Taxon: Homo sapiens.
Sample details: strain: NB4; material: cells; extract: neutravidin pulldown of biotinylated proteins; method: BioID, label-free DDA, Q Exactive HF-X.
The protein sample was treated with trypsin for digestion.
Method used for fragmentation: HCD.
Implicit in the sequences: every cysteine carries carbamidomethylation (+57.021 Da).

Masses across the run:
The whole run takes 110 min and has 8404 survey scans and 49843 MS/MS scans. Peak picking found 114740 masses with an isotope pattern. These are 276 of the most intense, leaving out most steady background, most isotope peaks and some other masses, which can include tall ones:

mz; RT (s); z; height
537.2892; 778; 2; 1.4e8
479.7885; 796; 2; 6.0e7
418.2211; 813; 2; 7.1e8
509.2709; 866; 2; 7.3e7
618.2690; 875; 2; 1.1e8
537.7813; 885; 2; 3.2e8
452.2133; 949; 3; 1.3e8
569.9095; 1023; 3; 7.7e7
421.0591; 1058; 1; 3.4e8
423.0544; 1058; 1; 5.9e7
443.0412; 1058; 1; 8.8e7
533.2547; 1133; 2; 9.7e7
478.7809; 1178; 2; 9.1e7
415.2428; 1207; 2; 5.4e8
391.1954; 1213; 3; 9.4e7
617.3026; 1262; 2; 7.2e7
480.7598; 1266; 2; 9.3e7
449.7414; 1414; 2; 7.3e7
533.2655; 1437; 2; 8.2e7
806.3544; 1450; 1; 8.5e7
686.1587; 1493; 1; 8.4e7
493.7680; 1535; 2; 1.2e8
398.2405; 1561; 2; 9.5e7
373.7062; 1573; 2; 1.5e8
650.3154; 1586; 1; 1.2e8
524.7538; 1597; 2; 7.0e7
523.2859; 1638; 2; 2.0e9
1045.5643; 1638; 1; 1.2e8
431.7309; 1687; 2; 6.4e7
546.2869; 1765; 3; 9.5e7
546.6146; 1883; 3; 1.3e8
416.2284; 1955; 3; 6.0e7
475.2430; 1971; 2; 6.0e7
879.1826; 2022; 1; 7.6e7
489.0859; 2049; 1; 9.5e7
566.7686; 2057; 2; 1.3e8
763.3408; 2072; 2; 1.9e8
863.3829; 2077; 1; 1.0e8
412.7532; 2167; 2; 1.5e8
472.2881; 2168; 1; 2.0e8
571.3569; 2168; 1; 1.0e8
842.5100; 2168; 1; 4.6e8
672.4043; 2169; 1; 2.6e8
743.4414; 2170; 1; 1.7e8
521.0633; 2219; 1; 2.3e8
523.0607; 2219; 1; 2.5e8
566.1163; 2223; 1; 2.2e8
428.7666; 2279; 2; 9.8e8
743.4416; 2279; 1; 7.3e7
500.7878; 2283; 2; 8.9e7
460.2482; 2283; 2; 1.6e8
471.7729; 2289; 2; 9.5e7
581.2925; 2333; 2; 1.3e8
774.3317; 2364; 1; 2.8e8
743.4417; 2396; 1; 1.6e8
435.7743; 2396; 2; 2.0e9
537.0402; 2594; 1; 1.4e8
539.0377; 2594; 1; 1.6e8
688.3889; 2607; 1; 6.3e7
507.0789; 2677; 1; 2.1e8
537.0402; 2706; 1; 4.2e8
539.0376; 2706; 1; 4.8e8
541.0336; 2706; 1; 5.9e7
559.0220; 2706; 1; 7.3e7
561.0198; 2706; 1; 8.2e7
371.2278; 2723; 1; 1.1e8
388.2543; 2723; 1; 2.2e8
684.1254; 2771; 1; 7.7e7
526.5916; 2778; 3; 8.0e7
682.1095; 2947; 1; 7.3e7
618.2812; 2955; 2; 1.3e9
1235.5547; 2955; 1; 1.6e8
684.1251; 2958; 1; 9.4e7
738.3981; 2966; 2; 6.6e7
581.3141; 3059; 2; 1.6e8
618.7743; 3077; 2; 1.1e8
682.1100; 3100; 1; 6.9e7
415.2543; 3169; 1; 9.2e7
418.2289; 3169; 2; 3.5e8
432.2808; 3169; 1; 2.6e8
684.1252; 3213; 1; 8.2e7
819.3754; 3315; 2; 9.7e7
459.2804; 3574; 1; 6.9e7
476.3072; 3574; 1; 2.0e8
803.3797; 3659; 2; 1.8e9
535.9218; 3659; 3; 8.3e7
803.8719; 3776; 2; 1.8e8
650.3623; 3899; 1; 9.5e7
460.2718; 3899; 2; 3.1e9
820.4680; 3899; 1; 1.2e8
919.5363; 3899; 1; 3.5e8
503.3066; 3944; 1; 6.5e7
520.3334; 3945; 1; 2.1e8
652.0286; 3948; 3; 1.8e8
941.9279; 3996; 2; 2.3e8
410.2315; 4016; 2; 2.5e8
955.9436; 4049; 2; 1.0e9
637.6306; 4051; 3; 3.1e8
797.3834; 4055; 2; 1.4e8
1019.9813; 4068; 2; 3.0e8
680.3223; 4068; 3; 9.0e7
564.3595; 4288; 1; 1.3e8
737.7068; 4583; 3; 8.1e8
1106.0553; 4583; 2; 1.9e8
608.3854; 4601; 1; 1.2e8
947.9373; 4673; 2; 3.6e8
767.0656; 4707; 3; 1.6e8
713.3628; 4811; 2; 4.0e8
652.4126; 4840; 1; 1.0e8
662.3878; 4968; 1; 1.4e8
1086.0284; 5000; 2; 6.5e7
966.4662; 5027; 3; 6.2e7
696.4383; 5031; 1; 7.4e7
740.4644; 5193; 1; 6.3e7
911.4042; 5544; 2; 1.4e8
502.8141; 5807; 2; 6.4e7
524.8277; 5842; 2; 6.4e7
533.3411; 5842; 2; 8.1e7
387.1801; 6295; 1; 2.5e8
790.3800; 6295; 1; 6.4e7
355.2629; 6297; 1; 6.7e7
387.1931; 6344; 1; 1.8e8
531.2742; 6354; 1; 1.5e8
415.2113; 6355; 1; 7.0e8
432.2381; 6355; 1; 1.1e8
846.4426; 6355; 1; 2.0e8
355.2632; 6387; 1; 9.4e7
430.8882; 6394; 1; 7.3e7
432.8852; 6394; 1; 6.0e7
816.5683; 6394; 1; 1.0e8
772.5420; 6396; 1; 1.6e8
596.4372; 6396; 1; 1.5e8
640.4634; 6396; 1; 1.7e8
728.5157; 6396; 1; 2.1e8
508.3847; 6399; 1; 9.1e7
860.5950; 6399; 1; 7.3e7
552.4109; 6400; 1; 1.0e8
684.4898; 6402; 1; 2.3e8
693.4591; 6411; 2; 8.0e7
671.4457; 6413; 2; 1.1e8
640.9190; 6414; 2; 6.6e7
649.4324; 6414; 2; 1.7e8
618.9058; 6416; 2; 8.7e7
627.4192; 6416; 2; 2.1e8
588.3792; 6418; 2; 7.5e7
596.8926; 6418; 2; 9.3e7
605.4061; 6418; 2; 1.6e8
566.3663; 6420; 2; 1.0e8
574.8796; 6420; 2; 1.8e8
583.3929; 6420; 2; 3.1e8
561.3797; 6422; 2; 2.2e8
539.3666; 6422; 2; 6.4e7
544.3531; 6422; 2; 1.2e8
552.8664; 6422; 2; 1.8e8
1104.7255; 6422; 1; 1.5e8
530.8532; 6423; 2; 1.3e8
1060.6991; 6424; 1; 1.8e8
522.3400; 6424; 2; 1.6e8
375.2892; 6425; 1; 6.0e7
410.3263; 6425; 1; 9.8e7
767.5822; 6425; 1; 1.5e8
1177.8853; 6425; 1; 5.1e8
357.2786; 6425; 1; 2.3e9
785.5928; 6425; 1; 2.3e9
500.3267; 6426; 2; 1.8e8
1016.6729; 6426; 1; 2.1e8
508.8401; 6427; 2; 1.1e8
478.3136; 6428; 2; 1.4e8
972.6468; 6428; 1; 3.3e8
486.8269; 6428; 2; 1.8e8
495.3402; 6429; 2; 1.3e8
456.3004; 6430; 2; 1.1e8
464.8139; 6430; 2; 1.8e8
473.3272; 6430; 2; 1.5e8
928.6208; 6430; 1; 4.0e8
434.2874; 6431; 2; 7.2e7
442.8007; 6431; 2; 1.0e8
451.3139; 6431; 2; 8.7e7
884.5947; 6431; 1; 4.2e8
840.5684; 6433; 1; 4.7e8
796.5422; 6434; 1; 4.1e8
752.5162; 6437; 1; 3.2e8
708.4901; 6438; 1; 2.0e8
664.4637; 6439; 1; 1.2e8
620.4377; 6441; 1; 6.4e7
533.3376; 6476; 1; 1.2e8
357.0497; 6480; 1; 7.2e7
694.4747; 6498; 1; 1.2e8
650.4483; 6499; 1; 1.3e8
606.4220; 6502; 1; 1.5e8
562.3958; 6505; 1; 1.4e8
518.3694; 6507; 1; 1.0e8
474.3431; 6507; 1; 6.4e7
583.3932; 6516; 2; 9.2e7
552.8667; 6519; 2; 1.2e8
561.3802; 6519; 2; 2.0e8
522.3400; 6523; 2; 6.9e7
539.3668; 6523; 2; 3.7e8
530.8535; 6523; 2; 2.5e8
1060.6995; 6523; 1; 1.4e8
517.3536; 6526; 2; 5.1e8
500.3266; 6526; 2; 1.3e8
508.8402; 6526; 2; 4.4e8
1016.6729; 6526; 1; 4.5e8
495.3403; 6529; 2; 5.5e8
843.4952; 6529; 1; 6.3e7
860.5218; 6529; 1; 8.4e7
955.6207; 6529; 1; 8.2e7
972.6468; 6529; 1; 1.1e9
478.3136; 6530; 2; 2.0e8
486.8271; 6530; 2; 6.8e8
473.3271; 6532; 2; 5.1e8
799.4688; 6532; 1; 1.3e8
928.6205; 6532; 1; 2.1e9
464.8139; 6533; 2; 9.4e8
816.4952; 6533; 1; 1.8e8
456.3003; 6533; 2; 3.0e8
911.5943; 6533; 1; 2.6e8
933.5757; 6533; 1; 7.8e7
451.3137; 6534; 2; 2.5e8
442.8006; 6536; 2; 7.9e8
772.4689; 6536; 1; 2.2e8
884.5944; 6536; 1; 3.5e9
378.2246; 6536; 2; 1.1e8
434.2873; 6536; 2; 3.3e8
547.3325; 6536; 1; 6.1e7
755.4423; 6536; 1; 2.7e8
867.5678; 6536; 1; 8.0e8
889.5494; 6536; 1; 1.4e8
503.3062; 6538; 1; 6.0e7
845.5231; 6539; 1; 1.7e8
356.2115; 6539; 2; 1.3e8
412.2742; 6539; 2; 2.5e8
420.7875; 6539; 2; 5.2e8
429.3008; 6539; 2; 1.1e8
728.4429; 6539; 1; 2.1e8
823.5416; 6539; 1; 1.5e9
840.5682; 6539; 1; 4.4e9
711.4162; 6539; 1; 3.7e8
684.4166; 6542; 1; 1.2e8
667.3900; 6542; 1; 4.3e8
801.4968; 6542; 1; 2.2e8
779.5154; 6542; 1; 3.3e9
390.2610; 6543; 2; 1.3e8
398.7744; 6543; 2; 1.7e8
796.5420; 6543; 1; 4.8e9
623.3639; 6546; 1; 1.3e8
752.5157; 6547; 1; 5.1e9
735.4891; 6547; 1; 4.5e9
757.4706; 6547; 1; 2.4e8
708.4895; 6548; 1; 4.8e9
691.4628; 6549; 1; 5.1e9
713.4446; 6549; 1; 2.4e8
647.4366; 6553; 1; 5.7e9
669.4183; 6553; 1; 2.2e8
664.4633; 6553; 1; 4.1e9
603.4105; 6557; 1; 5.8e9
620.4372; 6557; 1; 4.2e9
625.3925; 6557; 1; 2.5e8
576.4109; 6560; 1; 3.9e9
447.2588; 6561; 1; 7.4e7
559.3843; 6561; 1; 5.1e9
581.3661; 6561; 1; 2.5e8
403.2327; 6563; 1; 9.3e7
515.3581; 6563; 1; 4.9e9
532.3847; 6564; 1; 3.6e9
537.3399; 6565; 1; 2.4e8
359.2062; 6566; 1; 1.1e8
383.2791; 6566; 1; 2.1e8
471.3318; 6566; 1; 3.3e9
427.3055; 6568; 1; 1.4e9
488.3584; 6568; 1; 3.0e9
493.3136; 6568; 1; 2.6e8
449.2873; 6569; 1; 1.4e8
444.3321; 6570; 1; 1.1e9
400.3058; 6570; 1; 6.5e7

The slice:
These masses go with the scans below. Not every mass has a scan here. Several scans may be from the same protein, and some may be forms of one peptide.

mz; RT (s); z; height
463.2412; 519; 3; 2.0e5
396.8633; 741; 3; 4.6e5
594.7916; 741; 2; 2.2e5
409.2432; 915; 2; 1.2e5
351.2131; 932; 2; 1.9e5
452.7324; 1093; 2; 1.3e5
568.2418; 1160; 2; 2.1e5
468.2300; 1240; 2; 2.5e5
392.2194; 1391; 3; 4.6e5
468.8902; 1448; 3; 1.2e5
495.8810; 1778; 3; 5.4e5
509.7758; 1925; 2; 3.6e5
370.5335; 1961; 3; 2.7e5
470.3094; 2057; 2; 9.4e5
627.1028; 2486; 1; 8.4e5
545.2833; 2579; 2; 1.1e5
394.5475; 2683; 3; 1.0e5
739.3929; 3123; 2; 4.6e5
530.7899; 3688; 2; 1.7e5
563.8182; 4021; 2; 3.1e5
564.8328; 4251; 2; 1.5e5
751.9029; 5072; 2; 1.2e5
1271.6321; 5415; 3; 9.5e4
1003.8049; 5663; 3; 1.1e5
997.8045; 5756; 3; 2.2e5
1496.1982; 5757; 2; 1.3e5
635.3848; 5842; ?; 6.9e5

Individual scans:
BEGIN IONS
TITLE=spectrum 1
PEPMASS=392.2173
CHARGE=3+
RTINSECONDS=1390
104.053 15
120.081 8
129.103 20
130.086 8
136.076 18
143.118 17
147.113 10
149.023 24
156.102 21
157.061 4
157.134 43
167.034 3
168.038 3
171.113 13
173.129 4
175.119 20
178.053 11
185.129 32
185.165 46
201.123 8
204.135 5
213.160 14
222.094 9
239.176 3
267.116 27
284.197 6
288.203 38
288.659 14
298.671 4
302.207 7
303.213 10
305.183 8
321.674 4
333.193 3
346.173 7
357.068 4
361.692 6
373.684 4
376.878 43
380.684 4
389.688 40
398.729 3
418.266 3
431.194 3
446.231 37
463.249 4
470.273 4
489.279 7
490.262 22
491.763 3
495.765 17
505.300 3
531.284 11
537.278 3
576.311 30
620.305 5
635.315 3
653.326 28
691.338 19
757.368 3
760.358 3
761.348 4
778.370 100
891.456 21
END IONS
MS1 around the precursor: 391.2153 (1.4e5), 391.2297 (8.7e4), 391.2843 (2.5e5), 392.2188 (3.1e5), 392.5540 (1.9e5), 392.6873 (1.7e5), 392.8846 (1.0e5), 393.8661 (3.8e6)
Match: LAVISDSGEKR [90%]
From: Histone-lysine N-methyltransferase 2A (KMT2A, Q03164)
Annotated peaks:
  175.119 y1
  303.213 y2
  489.279 y4
  576.311 y5
  288.659 y5^2
  691.338 y6
  346.173 y6^2
  778.370 y7
  389.688 y7^2
  891.456 y8
  446.231 y8^2
  495.765 y9^2
  531.284 y10^2
  185.129 b2
  284.197 b3
  760.358 y7-H2O
  761.348 y7-NH3
  380.684 y7-H2O^2
  491.763 b10-H2O^2
  157.134 a2
  143.118 int(AV-CO)
  171.113 int(AV)
  173.129 int(IS-CO)
  185.165 int(VI-CO)
  201.123 int(IS)
  213.160 int(VI)

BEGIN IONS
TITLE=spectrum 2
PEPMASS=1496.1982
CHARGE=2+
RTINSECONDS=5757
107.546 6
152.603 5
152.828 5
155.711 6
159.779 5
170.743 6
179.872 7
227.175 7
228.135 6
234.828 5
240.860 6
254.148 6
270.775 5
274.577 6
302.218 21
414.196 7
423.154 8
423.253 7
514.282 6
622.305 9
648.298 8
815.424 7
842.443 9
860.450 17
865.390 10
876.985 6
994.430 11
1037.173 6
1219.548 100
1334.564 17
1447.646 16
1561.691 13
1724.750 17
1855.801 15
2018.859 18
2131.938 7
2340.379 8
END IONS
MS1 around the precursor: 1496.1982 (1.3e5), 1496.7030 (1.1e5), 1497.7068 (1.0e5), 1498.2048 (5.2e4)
Match: LLVGAADGYLYMYNLDPQEGGECALMK [90%]
From: WD repeat domain phosphoinositide-interacting protein 2 (WIPI2, Q9Y4P8)
Annotated peaks:
  622.305 y5
  865.390 y8
  994.430 y9
  1219.548 y11
  1334.564 y12
  1447.646 y13
  1561.691 y14
  1724.750 y15
  1855.801 y16
  2018.859 y17
  2131.938 y18
  227.175 b2
  860.450 b9
  842.443 b9-H2O
  228.135 int(NL)

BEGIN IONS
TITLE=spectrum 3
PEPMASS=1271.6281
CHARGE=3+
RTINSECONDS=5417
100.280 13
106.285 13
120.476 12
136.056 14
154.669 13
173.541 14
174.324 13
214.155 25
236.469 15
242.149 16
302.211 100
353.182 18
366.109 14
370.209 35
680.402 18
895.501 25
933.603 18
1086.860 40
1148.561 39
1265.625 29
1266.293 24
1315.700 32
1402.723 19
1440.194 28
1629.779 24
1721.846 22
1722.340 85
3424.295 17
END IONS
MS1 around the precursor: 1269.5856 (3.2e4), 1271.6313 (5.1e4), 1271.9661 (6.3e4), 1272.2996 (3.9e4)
Match: QIQPSPPWSYDQSYQYLGSIASPSVHPATPISPGR selected as M+1 [25%]; else QIQPSPPWSYDQSYQ(+0.98)YLGSIASPSVHPATPISPGR [15%]; else QIQPSPPWSYDQ(+0.98)SYQYLGSIASPSVHPATPISPGR [15%]; else other [45%]
Deamidation and a 13C precursor both add about 1 Da.
From: Runt-related transcription factor 1 (RUNX1, Q01196), if the peptide is right
Annotated peaks (first sequence):
  895.501 y9
  1315.700 y13
  1402.723 y14
  1629.779 y30^2
  1721.846 y32^2
  242.149 b2
  370.209 b3
  353.182 b3-NH3
  214.155 a2
  1265.625 prec-NH3^3
  1722.340 y32^2+i

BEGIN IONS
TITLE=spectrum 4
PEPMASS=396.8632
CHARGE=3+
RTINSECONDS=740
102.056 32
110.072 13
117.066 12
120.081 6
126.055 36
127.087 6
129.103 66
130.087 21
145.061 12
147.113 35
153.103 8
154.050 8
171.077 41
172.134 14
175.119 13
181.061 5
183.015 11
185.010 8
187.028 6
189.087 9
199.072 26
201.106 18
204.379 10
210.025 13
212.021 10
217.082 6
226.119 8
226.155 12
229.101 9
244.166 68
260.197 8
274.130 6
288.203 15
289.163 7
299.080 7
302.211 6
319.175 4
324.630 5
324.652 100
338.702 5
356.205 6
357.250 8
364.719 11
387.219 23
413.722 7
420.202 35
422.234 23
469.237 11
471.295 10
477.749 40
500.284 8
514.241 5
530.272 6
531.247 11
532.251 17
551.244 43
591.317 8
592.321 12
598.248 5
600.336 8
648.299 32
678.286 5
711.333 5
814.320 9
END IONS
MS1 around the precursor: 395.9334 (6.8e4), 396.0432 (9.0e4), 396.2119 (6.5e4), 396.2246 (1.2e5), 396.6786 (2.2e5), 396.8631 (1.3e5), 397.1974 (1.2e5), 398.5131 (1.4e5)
Match: ESEDKENLPK [99%]
From: Serine/threonine-protein phosphatase 4 regulatory subunit 3B (PPP4R3B, Q5MIZ7)
Annotated peaks:
  147.113 y1
  244.166 y2
  357.250 y3
  471.295 y4
  600.336 y5
  364.719 y6^2
  422.234 y7^2
  530.272 y9^2
  217.082 b2
  129.103 y1-H2O
  130.087 y1-NH3
  226.155 y2-H2O
  356.205 y6-NH3^2
  413.722 y7-NH3^2
  477.749 y8-H2O^2
  199.072 b2-H2O
  814.320 b7-H2O
  102.056 a1
  189.087 a2

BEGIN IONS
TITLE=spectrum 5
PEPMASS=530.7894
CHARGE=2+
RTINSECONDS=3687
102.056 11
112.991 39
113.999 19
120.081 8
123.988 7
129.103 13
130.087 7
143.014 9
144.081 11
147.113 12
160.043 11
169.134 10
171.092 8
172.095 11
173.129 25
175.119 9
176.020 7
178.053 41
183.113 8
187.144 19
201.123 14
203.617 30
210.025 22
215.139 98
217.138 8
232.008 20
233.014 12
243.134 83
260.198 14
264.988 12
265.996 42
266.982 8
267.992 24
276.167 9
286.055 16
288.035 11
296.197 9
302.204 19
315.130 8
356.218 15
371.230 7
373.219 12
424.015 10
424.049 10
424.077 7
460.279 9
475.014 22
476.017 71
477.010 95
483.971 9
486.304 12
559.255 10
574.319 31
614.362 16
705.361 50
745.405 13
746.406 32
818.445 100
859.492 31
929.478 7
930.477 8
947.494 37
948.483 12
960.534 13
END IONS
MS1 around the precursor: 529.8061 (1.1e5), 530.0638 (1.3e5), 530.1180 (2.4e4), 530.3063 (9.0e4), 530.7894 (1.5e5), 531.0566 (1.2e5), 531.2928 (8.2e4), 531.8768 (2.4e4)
Match: LELMNAELK [99%]
From: Jun dimerization protein 2 (JDP2, Q8WYK2)
Annotated peaks:
  147.113 y1
  260.198 y2
  460.279 y4
  574.319 y5
  705.361 y6
  818.445 y7
  947.494 y8
  243.134 b2
  356.218 b3
  129.103 y1-H2O
  130.087 y1-NH3
  371.230 y3-H2O
  929.478 y8-H2O
  215.139 a2
  315.130 int(NAE)
  102.056 E immonium
  930.477 y8-H2O+i

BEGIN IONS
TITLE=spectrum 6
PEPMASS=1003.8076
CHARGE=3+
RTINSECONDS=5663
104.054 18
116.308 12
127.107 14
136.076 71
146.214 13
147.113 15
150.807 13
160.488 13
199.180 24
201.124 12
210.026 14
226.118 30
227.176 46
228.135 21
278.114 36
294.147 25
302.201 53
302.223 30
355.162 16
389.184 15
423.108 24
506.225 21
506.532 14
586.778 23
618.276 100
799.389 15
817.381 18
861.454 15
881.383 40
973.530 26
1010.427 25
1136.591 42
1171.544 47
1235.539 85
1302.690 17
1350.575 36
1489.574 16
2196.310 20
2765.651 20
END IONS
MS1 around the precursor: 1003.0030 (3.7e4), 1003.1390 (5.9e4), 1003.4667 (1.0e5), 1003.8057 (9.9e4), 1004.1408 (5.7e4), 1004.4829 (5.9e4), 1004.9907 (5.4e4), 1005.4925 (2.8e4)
Match: LLVGAADGYLYMYNLDPQEGGECALM(+15.99)K selected as M+2 [90%]
From: WD repeat domain phosphoinositide-interacting protein 2 (WIPI2, Q9Y4P8)
Annotated peaks:
  147.113 y1
  294.147 y2
  881.383 y8
  1010.427 y9
  1235.539 y11
  618.276 y11^2
  1350.575 y12
  227.176 b2
  973.530 b10
  1136.591 b11
  817.381 y8-CH4SO
  1171.544 y11-CH4SO
  199.180 a2
  226.118 int(PQ)
  228.135 int(NL)
  278.114 int(YN)
  355.162 int(PQE)
  506.225 int(YNLD)
  104.054 M immonium
  136.076 Y immonium

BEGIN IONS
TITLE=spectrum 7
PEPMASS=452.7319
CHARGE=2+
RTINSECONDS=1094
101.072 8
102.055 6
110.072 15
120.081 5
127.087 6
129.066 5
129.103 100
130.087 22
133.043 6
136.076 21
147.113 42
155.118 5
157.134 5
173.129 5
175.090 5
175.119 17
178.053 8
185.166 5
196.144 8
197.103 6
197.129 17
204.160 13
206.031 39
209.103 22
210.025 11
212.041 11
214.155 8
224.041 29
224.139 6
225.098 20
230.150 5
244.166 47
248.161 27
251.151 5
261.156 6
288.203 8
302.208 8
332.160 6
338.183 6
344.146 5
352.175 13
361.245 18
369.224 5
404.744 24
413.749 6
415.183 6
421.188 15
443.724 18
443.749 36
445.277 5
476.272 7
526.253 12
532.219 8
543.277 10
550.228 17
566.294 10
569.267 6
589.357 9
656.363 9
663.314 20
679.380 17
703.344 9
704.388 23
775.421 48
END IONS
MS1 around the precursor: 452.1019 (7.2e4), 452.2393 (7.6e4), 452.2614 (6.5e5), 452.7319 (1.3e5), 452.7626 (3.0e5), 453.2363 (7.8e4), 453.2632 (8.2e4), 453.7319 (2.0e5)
Match: QLLECNK [98%]
From: Histone-lysine N-methyltransferase 2A (KMT2A, Q03164) (or a close relative)
Annotated peaks:
  147.113 y1
  261.156 y2
  421.188 y3
  550.228 y4
  663.314 y5
  332.160 y5^2
  129.103 y1-H2O
  130.087 y1-NH3
  532.219 y4-H2O
  224.139 b2-H2O
  101.072 a1
  214.155 a2
  443.724 prec-H2O^2
  102.055 E immonium
  133.043 C(cam) immonium

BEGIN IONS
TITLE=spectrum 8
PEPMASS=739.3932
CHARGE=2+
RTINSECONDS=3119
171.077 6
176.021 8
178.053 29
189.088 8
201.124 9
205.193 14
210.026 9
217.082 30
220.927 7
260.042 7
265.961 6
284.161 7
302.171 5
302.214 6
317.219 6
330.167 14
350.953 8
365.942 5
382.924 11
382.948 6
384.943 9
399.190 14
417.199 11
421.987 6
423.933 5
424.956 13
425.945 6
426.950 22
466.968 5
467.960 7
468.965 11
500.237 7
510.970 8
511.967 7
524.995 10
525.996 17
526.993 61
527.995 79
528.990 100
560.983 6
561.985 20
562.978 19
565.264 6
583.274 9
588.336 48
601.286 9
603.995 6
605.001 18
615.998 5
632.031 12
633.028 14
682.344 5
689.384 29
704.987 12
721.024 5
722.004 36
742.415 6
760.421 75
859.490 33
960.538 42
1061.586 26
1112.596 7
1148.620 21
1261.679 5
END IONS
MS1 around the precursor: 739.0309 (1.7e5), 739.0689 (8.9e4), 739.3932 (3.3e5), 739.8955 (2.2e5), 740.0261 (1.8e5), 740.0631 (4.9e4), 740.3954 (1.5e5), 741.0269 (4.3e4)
Match: TDLSTTVATPSSGLK [99%]
From: Histone-lysine N-methyltransferase 2A (KMT2A, Q03164)
Annotated peaks:
  317.219 y3
  588.336 y6
  689.384 y7
  760.421 y8
  859.490 y9
  960.538 y10
  1061.586 y11
  1148.620 y12
  217.082 b2
  330.167 b3
  417.199 b4
  742.415 y8-H2O
  399.190 b4-H2O
  500.237 b5-H2O
  601.286 b6-H2O
  189.088 a2
  302.171 a3

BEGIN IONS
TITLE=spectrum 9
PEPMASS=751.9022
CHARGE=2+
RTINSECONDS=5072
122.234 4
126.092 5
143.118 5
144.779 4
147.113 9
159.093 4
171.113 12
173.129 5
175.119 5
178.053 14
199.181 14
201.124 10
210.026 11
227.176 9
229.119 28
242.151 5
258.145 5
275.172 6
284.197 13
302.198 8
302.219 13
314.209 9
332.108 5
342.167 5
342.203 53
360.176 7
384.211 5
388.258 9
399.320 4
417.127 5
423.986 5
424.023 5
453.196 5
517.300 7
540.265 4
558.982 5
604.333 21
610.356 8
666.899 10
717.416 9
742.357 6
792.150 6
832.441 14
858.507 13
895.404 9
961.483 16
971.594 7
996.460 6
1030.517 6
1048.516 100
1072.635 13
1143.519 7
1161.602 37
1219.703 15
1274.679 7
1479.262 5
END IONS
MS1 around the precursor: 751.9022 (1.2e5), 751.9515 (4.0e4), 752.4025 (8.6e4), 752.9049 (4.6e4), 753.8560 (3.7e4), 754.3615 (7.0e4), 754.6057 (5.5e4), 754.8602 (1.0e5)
Match: LDIISEDISELQK [99%]
From: Nucleoporin p54 (NUP54, Q7Z3B4)
Annotated peaks:
  147.113 y1
  275.172 y2
  388.258 y3
  517.300 y4
  604.333 y5
  717.416 y6
  832.441 y7
  961.483 y8
  1048.516 y9
  1161.602 y10
  1274.679 y11
  229.119 b2
  342.203 b3
  258.145 y2-NH3
  1030.517 y9-H2O
  201.124 a2
  314.209 a3
  199.181 int(II-CO)
  227.176 int(II)
  242.151 int(LQ)
  332.108 int(SED)

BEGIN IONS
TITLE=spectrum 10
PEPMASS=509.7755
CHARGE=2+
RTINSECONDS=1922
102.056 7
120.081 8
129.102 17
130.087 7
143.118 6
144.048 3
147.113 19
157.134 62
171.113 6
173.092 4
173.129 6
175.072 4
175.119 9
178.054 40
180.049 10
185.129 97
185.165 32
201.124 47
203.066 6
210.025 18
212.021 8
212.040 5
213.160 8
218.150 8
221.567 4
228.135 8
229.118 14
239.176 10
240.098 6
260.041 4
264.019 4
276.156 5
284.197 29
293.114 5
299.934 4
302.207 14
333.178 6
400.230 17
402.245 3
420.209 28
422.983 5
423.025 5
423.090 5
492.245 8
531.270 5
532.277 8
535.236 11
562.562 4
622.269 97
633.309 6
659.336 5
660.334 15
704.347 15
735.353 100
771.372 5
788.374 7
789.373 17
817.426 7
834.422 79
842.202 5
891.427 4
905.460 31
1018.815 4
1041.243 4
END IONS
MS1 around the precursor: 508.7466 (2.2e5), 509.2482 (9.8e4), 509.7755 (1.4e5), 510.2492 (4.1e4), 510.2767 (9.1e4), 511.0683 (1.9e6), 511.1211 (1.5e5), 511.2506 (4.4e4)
Against scan 1, the neutral mass is about 156.09 Da lighter. The peaks in common include scan 1's b2 and b3. Shifted by that mass: that scan's y4 to 333.178 (y3 here), y5 to 420.209 (y4 here), y6 to 535.236 (y5 here), y7 to 622.269 (y6 here), y8 to 735.353 (y7 here).
Match: LAVISDSGEK [99%]
From: Histone-lysine N-methyltransferase 2A (KMT2A, Q03164)
Annotated peaks:
  147.113 y1
  276.156 y2
  333.178 y3
  420.209 y4
  535.236 y5
  622.269 y6
  735.353 y7
  834.422 y8
  905.460 y9
  185.129 b2
  284.197 b3
  129.102 y1-H2O
  130.087 y1-NH3
  157.134 a2
  143.118 int(AV-CO)
  171.113 int(AV)
  173.129 int(IS-CO)
  175.072 int(SD-CO)
  185.165 int(VI-CO)
  201.124 int(IS)
  203.066 int(SD)
  213.160 int(VI)
  102.056 E immonium

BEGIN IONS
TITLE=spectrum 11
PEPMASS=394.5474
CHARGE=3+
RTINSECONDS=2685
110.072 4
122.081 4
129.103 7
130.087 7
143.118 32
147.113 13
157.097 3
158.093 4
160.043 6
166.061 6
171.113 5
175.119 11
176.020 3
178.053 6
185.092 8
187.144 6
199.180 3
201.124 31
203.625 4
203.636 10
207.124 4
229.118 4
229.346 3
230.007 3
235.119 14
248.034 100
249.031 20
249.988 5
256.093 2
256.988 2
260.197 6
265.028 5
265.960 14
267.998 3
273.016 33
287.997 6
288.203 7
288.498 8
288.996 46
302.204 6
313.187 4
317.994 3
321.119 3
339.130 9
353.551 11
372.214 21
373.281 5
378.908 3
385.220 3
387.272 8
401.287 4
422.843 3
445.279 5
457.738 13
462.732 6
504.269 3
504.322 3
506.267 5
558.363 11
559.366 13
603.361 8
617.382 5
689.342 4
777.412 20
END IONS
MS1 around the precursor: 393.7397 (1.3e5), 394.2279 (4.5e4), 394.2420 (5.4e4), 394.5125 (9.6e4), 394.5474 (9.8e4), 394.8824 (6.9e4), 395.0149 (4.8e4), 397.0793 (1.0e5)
Match: GLPHCMVIVR [99%]
From: F-box/LRR-repeat protein 12 (FBXL12, Q9NXK8)
Annotated peaks:
  175.119 y1
  387.272 y3
  617.382 y5
  777.412 y6
  457.738 y7^2
  506.267 y8^2
  171.113 b2
  158.093 y1-NH3
  143.118 a2
  110.072 H immonium

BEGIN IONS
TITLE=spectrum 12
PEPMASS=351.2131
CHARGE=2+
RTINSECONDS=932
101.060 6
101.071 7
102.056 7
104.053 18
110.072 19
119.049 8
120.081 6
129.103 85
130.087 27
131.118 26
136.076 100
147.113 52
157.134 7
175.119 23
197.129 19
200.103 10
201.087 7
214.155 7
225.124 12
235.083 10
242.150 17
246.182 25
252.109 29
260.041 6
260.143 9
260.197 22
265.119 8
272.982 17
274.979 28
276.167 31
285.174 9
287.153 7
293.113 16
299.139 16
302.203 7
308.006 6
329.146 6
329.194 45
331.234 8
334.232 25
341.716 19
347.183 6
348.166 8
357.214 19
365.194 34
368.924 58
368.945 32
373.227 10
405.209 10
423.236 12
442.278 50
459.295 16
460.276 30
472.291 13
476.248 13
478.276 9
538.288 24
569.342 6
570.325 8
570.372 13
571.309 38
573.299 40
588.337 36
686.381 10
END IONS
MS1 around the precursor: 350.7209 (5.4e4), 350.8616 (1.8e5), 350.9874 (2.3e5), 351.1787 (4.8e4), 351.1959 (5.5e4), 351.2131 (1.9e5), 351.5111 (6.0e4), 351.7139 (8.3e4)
Match: EGAALLK [70%]; else AEAVALK [5%]; else other [25%]
Different peptides fit this precursor.
From: Apolipoprotein L4 (APOL4, Q9BPW4), if the peptide is right
Annotated peaks (first sequence):
  147.113 y1
  260.197 y2
  329.146 b4
  129.103 y1-H2O
  130.087 y1-NH3
  102.056 a1

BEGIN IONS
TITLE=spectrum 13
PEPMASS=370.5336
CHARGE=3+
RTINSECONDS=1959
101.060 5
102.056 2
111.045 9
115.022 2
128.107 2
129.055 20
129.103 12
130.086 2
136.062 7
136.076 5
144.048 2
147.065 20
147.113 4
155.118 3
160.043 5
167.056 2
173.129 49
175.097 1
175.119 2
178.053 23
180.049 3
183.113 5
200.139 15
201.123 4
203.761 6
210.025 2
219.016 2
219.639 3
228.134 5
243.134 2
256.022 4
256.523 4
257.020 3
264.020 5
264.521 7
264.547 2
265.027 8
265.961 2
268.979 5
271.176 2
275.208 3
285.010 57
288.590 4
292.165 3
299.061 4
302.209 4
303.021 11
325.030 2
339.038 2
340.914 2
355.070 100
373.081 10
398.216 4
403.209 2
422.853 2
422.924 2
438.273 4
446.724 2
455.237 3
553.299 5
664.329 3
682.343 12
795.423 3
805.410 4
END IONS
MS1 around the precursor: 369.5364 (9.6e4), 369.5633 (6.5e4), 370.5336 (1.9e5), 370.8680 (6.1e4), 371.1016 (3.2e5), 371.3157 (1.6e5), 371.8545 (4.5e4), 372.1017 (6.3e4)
Match: SLNLEDYKK [99%]
From: RNA polymerase-associated protein RTF1 homolog (RTF1, Q92541)
Annotated peaks:
  147.113 y1
  275.208 y2
  438.273 y3
  219.639 y3^2
  553.299 y4
  682.343 y5
  795.423 y6
  398.216 y6^2
  455.237 y7^2
  201.123 b2
  129.103 y1-H2O
  130.086 y1-NH3
  664.329 y5-H2O
  446.724 y7-NH3^2
  183.113 b2-H2O
  173.129 a2
  102.056 E immonium
  136.076 Y immonium

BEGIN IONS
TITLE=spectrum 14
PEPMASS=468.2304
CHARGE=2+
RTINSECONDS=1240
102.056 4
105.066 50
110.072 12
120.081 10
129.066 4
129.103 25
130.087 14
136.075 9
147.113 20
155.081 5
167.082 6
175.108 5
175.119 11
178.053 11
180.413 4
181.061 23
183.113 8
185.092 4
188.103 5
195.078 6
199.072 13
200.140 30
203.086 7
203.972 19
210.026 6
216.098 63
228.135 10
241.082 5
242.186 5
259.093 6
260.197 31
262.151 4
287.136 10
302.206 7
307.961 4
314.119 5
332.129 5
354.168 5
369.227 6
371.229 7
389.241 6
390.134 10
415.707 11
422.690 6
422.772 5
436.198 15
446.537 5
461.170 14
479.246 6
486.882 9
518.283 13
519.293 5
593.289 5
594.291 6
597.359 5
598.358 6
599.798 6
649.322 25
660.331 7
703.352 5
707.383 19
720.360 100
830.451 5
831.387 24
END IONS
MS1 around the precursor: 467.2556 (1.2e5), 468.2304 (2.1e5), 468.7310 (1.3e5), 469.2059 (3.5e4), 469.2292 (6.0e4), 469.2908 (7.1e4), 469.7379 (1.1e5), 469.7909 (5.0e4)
Match: SQAMEELK [99%]
From: RNA polymerase-associated protein RTF1 homolog (RTF1, Q92541)
Annotated peaks:
  147.113 y1
  260.197 y2
  389.241 y3
  518.283 y4
  649.322 y5
  720.360 y6
  216.098 b2
  287.136 b3
  129.103 y1-H2O
  130.087 y1-NH3
  242.186 y2-H2O
  371.229 y3-H2O
  831.387 y7-NH3
  415.707 y7-H2O^2
  199.072 b2-NH3
  188.103 a2
  203.086 int(AM)
  241.082 int(EE-H2O)
  259.093 int(EE)
  314.119 int(AME-H2O)
  332.129 int(AME)
  390.134 int(MEE)
  461.170 int(AMEE)
  102.056 E immonium

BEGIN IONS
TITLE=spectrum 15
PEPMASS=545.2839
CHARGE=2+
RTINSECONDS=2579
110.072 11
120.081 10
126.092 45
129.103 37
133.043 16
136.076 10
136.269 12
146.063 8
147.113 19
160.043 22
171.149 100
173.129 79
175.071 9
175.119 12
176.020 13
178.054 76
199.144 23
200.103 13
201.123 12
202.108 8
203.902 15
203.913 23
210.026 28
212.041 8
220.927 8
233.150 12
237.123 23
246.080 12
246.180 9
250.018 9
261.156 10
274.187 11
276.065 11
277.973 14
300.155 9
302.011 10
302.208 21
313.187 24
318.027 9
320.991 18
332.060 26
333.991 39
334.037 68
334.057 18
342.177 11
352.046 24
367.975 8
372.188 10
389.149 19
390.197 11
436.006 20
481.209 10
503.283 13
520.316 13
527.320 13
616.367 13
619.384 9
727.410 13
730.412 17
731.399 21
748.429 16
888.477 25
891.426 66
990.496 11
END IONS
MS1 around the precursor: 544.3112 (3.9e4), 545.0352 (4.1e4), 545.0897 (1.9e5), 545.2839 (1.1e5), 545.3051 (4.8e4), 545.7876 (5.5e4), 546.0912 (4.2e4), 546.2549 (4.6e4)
Match: VVCDLIENK [99%]
From: Unconventional myosin-If (MYO1F, O00160)
Annotated peaks:
  147.113 y1
  261.156 y2
  390.197 y3
  503.283 y4
  616.367 y5
  731.399 y6
  891.426 y7
  990.496 y8
  199.144 b2
  129.103 y1-H2O
  372.188 y3-H2O
  171.149 a2
  389.149 int(CDL)
  133.043 C(cam) immonium

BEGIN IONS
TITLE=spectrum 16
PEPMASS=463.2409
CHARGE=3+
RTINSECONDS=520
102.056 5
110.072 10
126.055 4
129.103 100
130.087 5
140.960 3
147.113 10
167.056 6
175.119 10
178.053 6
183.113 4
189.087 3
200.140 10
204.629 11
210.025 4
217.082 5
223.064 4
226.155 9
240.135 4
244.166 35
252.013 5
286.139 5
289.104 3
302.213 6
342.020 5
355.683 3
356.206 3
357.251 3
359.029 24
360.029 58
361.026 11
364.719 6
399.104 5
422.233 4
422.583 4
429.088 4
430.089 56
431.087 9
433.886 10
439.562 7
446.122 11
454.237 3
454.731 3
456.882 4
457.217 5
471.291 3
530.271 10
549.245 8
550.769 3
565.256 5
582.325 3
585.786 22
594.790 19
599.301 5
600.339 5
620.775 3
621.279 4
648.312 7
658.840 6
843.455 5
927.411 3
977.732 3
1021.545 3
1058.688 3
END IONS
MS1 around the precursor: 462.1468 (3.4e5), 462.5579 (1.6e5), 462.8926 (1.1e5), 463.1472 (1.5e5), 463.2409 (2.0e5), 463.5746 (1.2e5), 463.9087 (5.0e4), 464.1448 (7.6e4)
Against scan 4, this peptide measures about 199.13 Da heavier. The peaks in common include that scan's y1, y2, y3, y4, y5, y6^2, y7^2 and y9^2.
Match: AKESEDKENLPK [99%]
From: Serine/threonine-protein phosphatase 4 regulatory subunit 3B (PPP4R3B, Q5MIZ7)
Annotated peaks:
  147.113 y1
  244.166 y2
  357.251 y3
  471.291 y4
  600.339 y5
  364.719 y6^2
  843.455 y7
  422.233 y7^2
  530.271 y9^2
  594.790 y10^2
  658.840 y11^2
  439.562 y11^3
  200.140 b2
  129.103 y1-H2O
  130.087 y1-NH3
  226.155 y2-H2O
  582.325 y5-H2O
  356.206 y6-NH3^2
  585.786 y10-H2O^2
  183.113 b2-NH3
  102.056 E immonium

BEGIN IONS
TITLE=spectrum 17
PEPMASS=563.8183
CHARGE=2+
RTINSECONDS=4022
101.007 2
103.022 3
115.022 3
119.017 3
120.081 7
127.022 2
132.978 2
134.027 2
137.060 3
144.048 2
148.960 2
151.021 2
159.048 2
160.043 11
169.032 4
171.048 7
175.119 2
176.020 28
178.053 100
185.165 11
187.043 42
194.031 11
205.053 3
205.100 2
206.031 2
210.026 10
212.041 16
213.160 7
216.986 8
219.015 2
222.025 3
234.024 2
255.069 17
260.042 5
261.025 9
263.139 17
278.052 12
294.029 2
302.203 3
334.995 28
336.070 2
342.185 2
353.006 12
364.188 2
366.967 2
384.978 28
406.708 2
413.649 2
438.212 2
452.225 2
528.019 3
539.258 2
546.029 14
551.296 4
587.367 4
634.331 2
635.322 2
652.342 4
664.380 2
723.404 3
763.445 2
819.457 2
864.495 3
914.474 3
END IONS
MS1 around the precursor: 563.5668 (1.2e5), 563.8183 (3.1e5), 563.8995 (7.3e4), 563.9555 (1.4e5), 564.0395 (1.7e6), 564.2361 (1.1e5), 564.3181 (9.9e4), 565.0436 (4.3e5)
Match: VLISNHVTPF [40%]; else other [60%]
From: Lipid droplet-regulating VLDL assembly factor AUP1 (AUP1, Q9Y679), if the peptide is right
Annotated peaks:
  263.139 y2
  364.188 y3
  914.474 y8
  213.160 b2
  664.380 b6
  763.445 b7
  864.495 b8
  185.165 a2
  120.081 F immonium

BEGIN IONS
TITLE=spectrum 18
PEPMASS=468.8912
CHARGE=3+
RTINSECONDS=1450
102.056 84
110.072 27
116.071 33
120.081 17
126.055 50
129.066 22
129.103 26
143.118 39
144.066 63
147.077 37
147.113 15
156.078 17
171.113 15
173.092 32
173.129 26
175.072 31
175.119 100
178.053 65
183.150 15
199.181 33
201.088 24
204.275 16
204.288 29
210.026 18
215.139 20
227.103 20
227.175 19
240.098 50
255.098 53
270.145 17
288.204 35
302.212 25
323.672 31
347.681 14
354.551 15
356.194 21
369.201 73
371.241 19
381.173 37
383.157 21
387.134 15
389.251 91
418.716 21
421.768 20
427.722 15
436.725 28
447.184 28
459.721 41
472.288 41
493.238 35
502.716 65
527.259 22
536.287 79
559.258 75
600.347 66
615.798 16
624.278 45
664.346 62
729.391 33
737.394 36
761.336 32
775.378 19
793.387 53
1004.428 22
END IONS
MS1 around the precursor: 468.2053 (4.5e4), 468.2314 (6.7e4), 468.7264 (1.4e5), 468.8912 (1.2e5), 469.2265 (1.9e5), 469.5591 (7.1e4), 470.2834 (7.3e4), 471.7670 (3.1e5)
Match: SSIINEHMGSSSR [99%]
From: Histone-lysine N-methyltransferase 2A (KMT2A, Q03164)
Annotated peaks:
  175.119 y1
  493.238 y5
  624.278 y6
  761.336 y7
  381.173 y7^2
  1004.428 y9
  502.716 y9^2
  559.258 y10^2
  615.798 y11^2
  175.072 b2
  270.145 b3-H2O
  147.077 a2
  102.056 E immonium
  110.072 H immonium

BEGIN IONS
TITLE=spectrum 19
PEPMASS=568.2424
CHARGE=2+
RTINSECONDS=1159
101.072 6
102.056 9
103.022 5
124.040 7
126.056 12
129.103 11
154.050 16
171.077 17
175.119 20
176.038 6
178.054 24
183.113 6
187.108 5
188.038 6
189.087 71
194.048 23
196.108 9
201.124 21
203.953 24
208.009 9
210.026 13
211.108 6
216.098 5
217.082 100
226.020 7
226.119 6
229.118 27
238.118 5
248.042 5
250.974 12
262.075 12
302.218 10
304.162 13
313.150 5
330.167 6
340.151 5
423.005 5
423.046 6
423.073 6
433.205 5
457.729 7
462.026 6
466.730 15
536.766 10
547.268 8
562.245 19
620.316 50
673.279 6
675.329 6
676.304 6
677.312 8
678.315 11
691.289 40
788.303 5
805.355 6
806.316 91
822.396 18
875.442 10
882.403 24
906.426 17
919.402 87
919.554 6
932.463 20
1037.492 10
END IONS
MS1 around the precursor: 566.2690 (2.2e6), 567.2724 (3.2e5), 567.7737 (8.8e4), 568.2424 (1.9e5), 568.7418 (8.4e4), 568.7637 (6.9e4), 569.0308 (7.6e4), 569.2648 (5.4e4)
Match: SELDEEEER [99%]
From: Jun dimerization protein 2 (JDP2, Q8WYK2)
Annotated peaks:
  175.119 y1
  304.162 y2
  433.205 y3
  562.245 y4
  691.289 y5
  806.316 y6
  919.402 y7
  217.082 b2
  330.167 b3
  673.279 y5-H2O
  788.303 y6-H2O
  189.087 a2
  201.124 int(LD-CO)
  229.118 int(LD)
  102.056 E immonium

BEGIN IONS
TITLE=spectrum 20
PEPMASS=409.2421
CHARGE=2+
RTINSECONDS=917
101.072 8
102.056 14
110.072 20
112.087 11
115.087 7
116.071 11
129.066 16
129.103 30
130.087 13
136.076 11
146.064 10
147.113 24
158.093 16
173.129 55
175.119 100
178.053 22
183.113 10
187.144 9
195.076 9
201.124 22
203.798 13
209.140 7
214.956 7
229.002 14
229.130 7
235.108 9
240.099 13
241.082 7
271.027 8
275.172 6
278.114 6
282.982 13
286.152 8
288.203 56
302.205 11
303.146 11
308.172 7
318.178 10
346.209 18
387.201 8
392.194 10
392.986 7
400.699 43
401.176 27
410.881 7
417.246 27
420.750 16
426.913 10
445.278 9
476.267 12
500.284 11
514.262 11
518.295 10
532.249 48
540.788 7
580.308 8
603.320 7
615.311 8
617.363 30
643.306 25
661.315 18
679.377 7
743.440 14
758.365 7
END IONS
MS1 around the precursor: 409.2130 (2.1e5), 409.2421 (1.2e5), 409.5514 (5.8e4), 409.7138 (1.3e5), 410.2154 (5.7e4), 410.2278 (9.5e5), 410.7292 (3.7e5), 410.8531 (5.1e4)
Match: TVVTVGNK [99%]
From: Histone-lysine N-methyltransferase 2A (KMT2A, Q03164)
Annotated peaks:
  147.113 y1
  318.178 y3
  417.246 y4
  518.295 y5
  617.363 y6
  201.124 b2
  129.103 y1-H2O
  130.087 y1-NH3
  500.284 y5-H2O
  183.113 b2-H2O
  173.129 a2

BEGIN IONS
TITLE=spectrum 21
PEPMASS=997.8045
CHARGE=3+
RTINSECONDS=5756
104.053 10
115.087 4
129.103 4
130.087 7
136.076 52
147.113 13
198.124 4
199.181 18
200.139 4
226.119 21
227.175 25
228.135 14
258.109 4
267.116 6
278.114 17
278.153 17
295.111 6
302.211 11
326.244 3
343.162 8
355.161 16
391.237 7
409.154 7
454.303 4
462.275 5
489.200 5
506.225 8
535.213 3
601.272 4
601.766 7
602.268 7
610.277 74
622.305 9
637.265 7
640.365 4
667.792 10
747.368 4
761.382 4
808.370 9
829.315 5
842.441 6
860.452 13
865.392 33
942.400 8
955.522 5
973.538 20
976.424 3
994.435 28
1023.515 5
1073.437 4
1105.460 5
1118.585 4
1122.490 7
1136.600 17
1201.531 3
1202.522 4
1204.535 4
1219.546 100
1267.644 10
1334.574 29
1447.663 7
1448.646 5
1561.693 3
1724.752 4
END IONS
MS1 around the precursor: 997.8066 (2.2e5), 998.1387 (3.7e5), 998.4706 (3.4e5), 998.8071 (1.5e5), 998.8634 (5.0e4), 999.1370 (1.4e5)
The same neutral mass as scan 2, at another charge and at about the same time. The peaks in common include scan 2's y5, y8, y9, y11, y12, y13, y14 and y15.
Match: LLVGAADGYLYMYNLDPQEGGECALMK [99%]
From: WD repeat domain phosphoinositide-interacting protein 2 (WIPI2, Q9Y4P8)
Annotated peaks:
  147.113 y1
  278.153 y2
  391.237 y3
  462.275 y4
  622.305 y5
  808.370 y7
  865.392 y8
  994.435 y9
  1122.490 y10
  1219.546 y11
  610.277 y11^2
  1334.574 y12
  667.792 y12^2
  1447.663 y13
  1561.693 y14
  1724.752 y15
  227.175 b2
  326.244 b3
  454.303 b5
  640.365 b7
  860.452 b9
  973.538 b10
  1136.600 b11
  1267.644 b12
  129.103 y1-H2O
  130.087 y1-NH3
  976.424 y9-H2O
  1105.460 y10-NH3
  1201.531 y11-H2O
  1202.522 y11-NH3
  601.272 y11-H2O^2
  601.766 y11-NH3^2
  842.441 b9-H2O
  955.522 b10-H2O
  1118.585 b11-H2O
  199.181 a2
  198.124 int(PQ-CO)
  200.139 int(NL-CO)
  226.119 int(PQ)
  228.135 int(NL)
  258.109 int(QE)
  267.116 int(YM-CO)
  278.114 int(YN)
  295.111 int(YM)
  343.162 int(NLD)
  355.161 int(PQE)
  409.154 int(MYN)
  506.225 int(YNLD)
  104.053 M immonium
  136.076 Y immonium
  602.268 y11-NH3^2+i

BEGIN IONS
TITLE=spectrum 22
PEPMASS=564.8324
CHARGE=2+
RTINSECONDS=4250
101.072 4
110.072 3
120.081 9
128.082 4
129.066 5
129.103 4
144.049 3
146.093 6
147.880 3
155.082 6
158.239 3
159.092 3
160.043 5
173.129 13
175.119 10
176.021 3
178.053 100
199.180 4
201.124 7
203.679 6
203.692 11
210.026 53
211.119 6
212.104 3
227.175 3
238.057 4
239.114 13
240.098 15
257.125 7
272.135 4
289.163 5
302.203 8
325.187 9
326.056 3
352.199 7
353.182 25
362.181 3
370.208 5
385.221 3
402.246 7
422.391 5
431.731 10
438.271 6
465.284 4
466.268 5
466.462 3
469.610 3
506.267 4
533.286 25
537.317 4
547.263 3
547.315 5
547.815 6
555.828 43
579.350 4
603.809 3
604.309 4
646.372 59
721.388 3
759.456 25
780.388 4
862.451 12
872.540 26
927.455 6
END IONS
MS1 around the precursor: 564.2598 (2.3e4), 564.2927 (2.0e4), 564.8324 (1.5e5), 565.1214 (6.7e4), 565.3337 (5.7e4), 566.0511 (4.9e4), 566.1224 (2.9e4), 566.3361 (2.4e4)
Match: QQLILMLNR [99%]
From: Jun dimerization protein 2 (JDP2, Q8WYK2)
Annotated peaks:
  175.119 y1
  289.163 y2
  402.246 y3
  533.286 y4
  646.372 y5
  759.456 y6
  872.540 y7
  257.125 b2
  370.208 b3
  272.135 y2-NH3
  385.221 y3-NH3
  239.114 b2-H2O
  240.098 b2-NH3
  352.199 b3-H2O
  353.182 b3-NH3
  465.284 b4-H2O
  466.268 b4-NH3
  579.350 b5-NH3
  101.072 a1
  555.828 prec-H2O^2
  199.180 int(LI-CO)
  227.175 int(LI)

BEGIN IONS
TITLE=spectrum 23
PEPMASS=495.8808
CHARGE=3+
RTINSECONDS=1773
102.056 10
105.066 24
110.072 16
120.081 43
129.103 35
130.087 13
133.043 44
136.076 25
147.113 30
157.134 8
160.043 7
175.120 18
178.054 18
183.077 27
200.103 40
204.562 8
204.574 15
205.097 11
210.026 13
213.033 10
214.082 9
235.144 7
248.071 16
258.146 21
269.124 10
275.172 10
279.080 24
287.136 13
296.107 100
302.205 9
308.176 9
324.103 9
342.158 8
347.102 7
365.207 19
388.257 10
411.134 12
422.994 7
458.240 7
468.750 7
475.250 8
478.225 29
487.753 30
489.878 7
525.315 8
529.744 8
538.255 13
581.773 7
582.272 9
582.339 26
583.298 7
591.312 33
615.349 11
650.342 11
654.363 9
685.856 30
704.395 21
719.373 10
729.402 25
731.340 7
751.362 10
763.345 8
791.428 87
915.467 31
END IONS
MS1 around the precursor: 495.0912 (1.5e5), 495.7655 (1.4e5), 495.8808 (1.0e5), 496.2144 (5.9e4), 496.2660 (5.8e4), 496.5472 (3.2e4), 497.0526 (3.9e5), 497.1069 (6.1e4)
Match: CYSCGEFGHIQK [99%]
From: CCHC-type zinc finger nucleic acid binding protein (CNBP, P62633)
Annotated peaks:
  147.113 y1
  275.172 y2
  388.257 y3
  525.315 y4
  582.339 y5
  729.402 y6
  365.207 y6^2
  915.467 y8
  458.240 y8^2
  538.255 y9^2
  581.773 y10^2
  324.103 b2
  411.134 b3
  129.103 y1-H2O
  130.087 y1-NH3
  258.146 y2-NH3
  529.744 y9-NH3^2
  133.043 a1
  296.107 a2
  489.878 prec-H2O^3
  205.097 int(FG)
  248.071 int(SC)
  308.176 int(GHI)
  342.158 int(FGH)
  347.102 int(CGE)
  102.056 E immonium
  110.072 H immonium
  120.081 F immonium
  136.076 Y immonium
  582.272 y10^2+i

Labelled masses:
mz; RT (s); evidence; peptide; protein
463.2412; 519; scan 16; AKESEDKENLPK; PPP4R3B
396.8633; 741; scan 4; ESEDKENLPK; PPP4R3B
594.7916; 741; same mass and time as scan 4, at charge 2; ESEDKENLPK; PPP4R3B
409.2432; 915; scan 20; TVVTVGNK; KMT2A
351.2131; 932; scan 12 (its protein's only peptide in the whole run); EGAALLK (uncertain); APOL4, if the peptide is right (rests on one peptide)
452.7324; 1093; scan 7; QLLECNK; KMT2A (or a close relative)
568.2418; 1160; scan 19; SELDEEEER; JDP2
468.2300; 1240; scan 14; SQAMEELK; RTF1
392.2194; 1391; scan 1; LAVISDSGEKR; KMT2A
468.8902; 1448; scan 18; SSIINEHMGSSSR; KMT2A
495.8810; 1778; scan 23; CYSCGEFGHIQK; CNBP
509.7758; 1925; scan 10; LAVISDSGEK; KMT2A
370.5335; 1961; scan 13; SLNLEDYKK; RTF1
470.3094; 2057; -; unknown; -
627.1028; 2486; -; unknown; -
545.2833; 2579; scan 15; VVCDLIENK; MYO1F
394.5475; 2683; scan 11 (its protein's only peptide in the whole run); GLPHCMVIVR; FBXL12 (rests on one peptide)
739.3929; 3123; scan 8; TDLSTTVATPSSGLK; KMT2A
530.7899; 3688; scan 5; LELMNAELK; JDP2
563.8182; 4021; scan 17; VLISNHVTPF (only a guess); AUP1, if the peptide is right
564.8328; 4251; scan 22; QQLILMLNR; JDP2
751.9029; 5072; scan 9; LDIISEDISELQK; NUP54
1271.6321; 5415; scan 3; QIQPSPPWSYDQSYQYLGSIASPSVHPATPISPGR selected as M+1 (only a guess); RUNX1, if the peptide is right
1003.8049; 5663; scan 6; LLVGAADGYLYMYNLDPQEGGECALM(+15.99)K selected as M+2; WIPI2
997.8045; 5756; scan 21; LLVGAADGYLYMYNLDPQEGGECALMK; WIPI2
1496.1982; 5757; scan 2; LLVGAADGYLYMYNLDPQEGGECALMK; WIPI2
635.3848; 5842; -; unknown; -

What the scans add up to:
- Scans 1, 7, 8, 10, 18 and 20: 6 peptides of Histone-lysine N-methyltransferase 2A (KMT2A, Q03164). These scans cover residues 1494-1500, 2269-2276, 2411-2423, 2949-2959 and 3205-3219 of its 3969 residues. 1 of the peptides could also come from a close relative.
- Scans 4 and 16: 2 peptides of Serine/threonine-protein phosphatase 4 regulatory subunit 3B (PPP4R3B, Q5MIZ7). These scans cover residues 754-765 of its 849 residues.
- Scans 5, 19 and 22: 3 peptides of Jun dimerization protein 2 (JDP2, Q8WYK2). These scans cover residues 66-74, 107-115 and 126-134 of its 163 residues.
- Scans 13 and 14: 2 peptides of RNA polymerase-associated protein RTF1 homolog (RTF1, Q92541). These scans cover residues 279-286 and 697-705 of its 710 residues.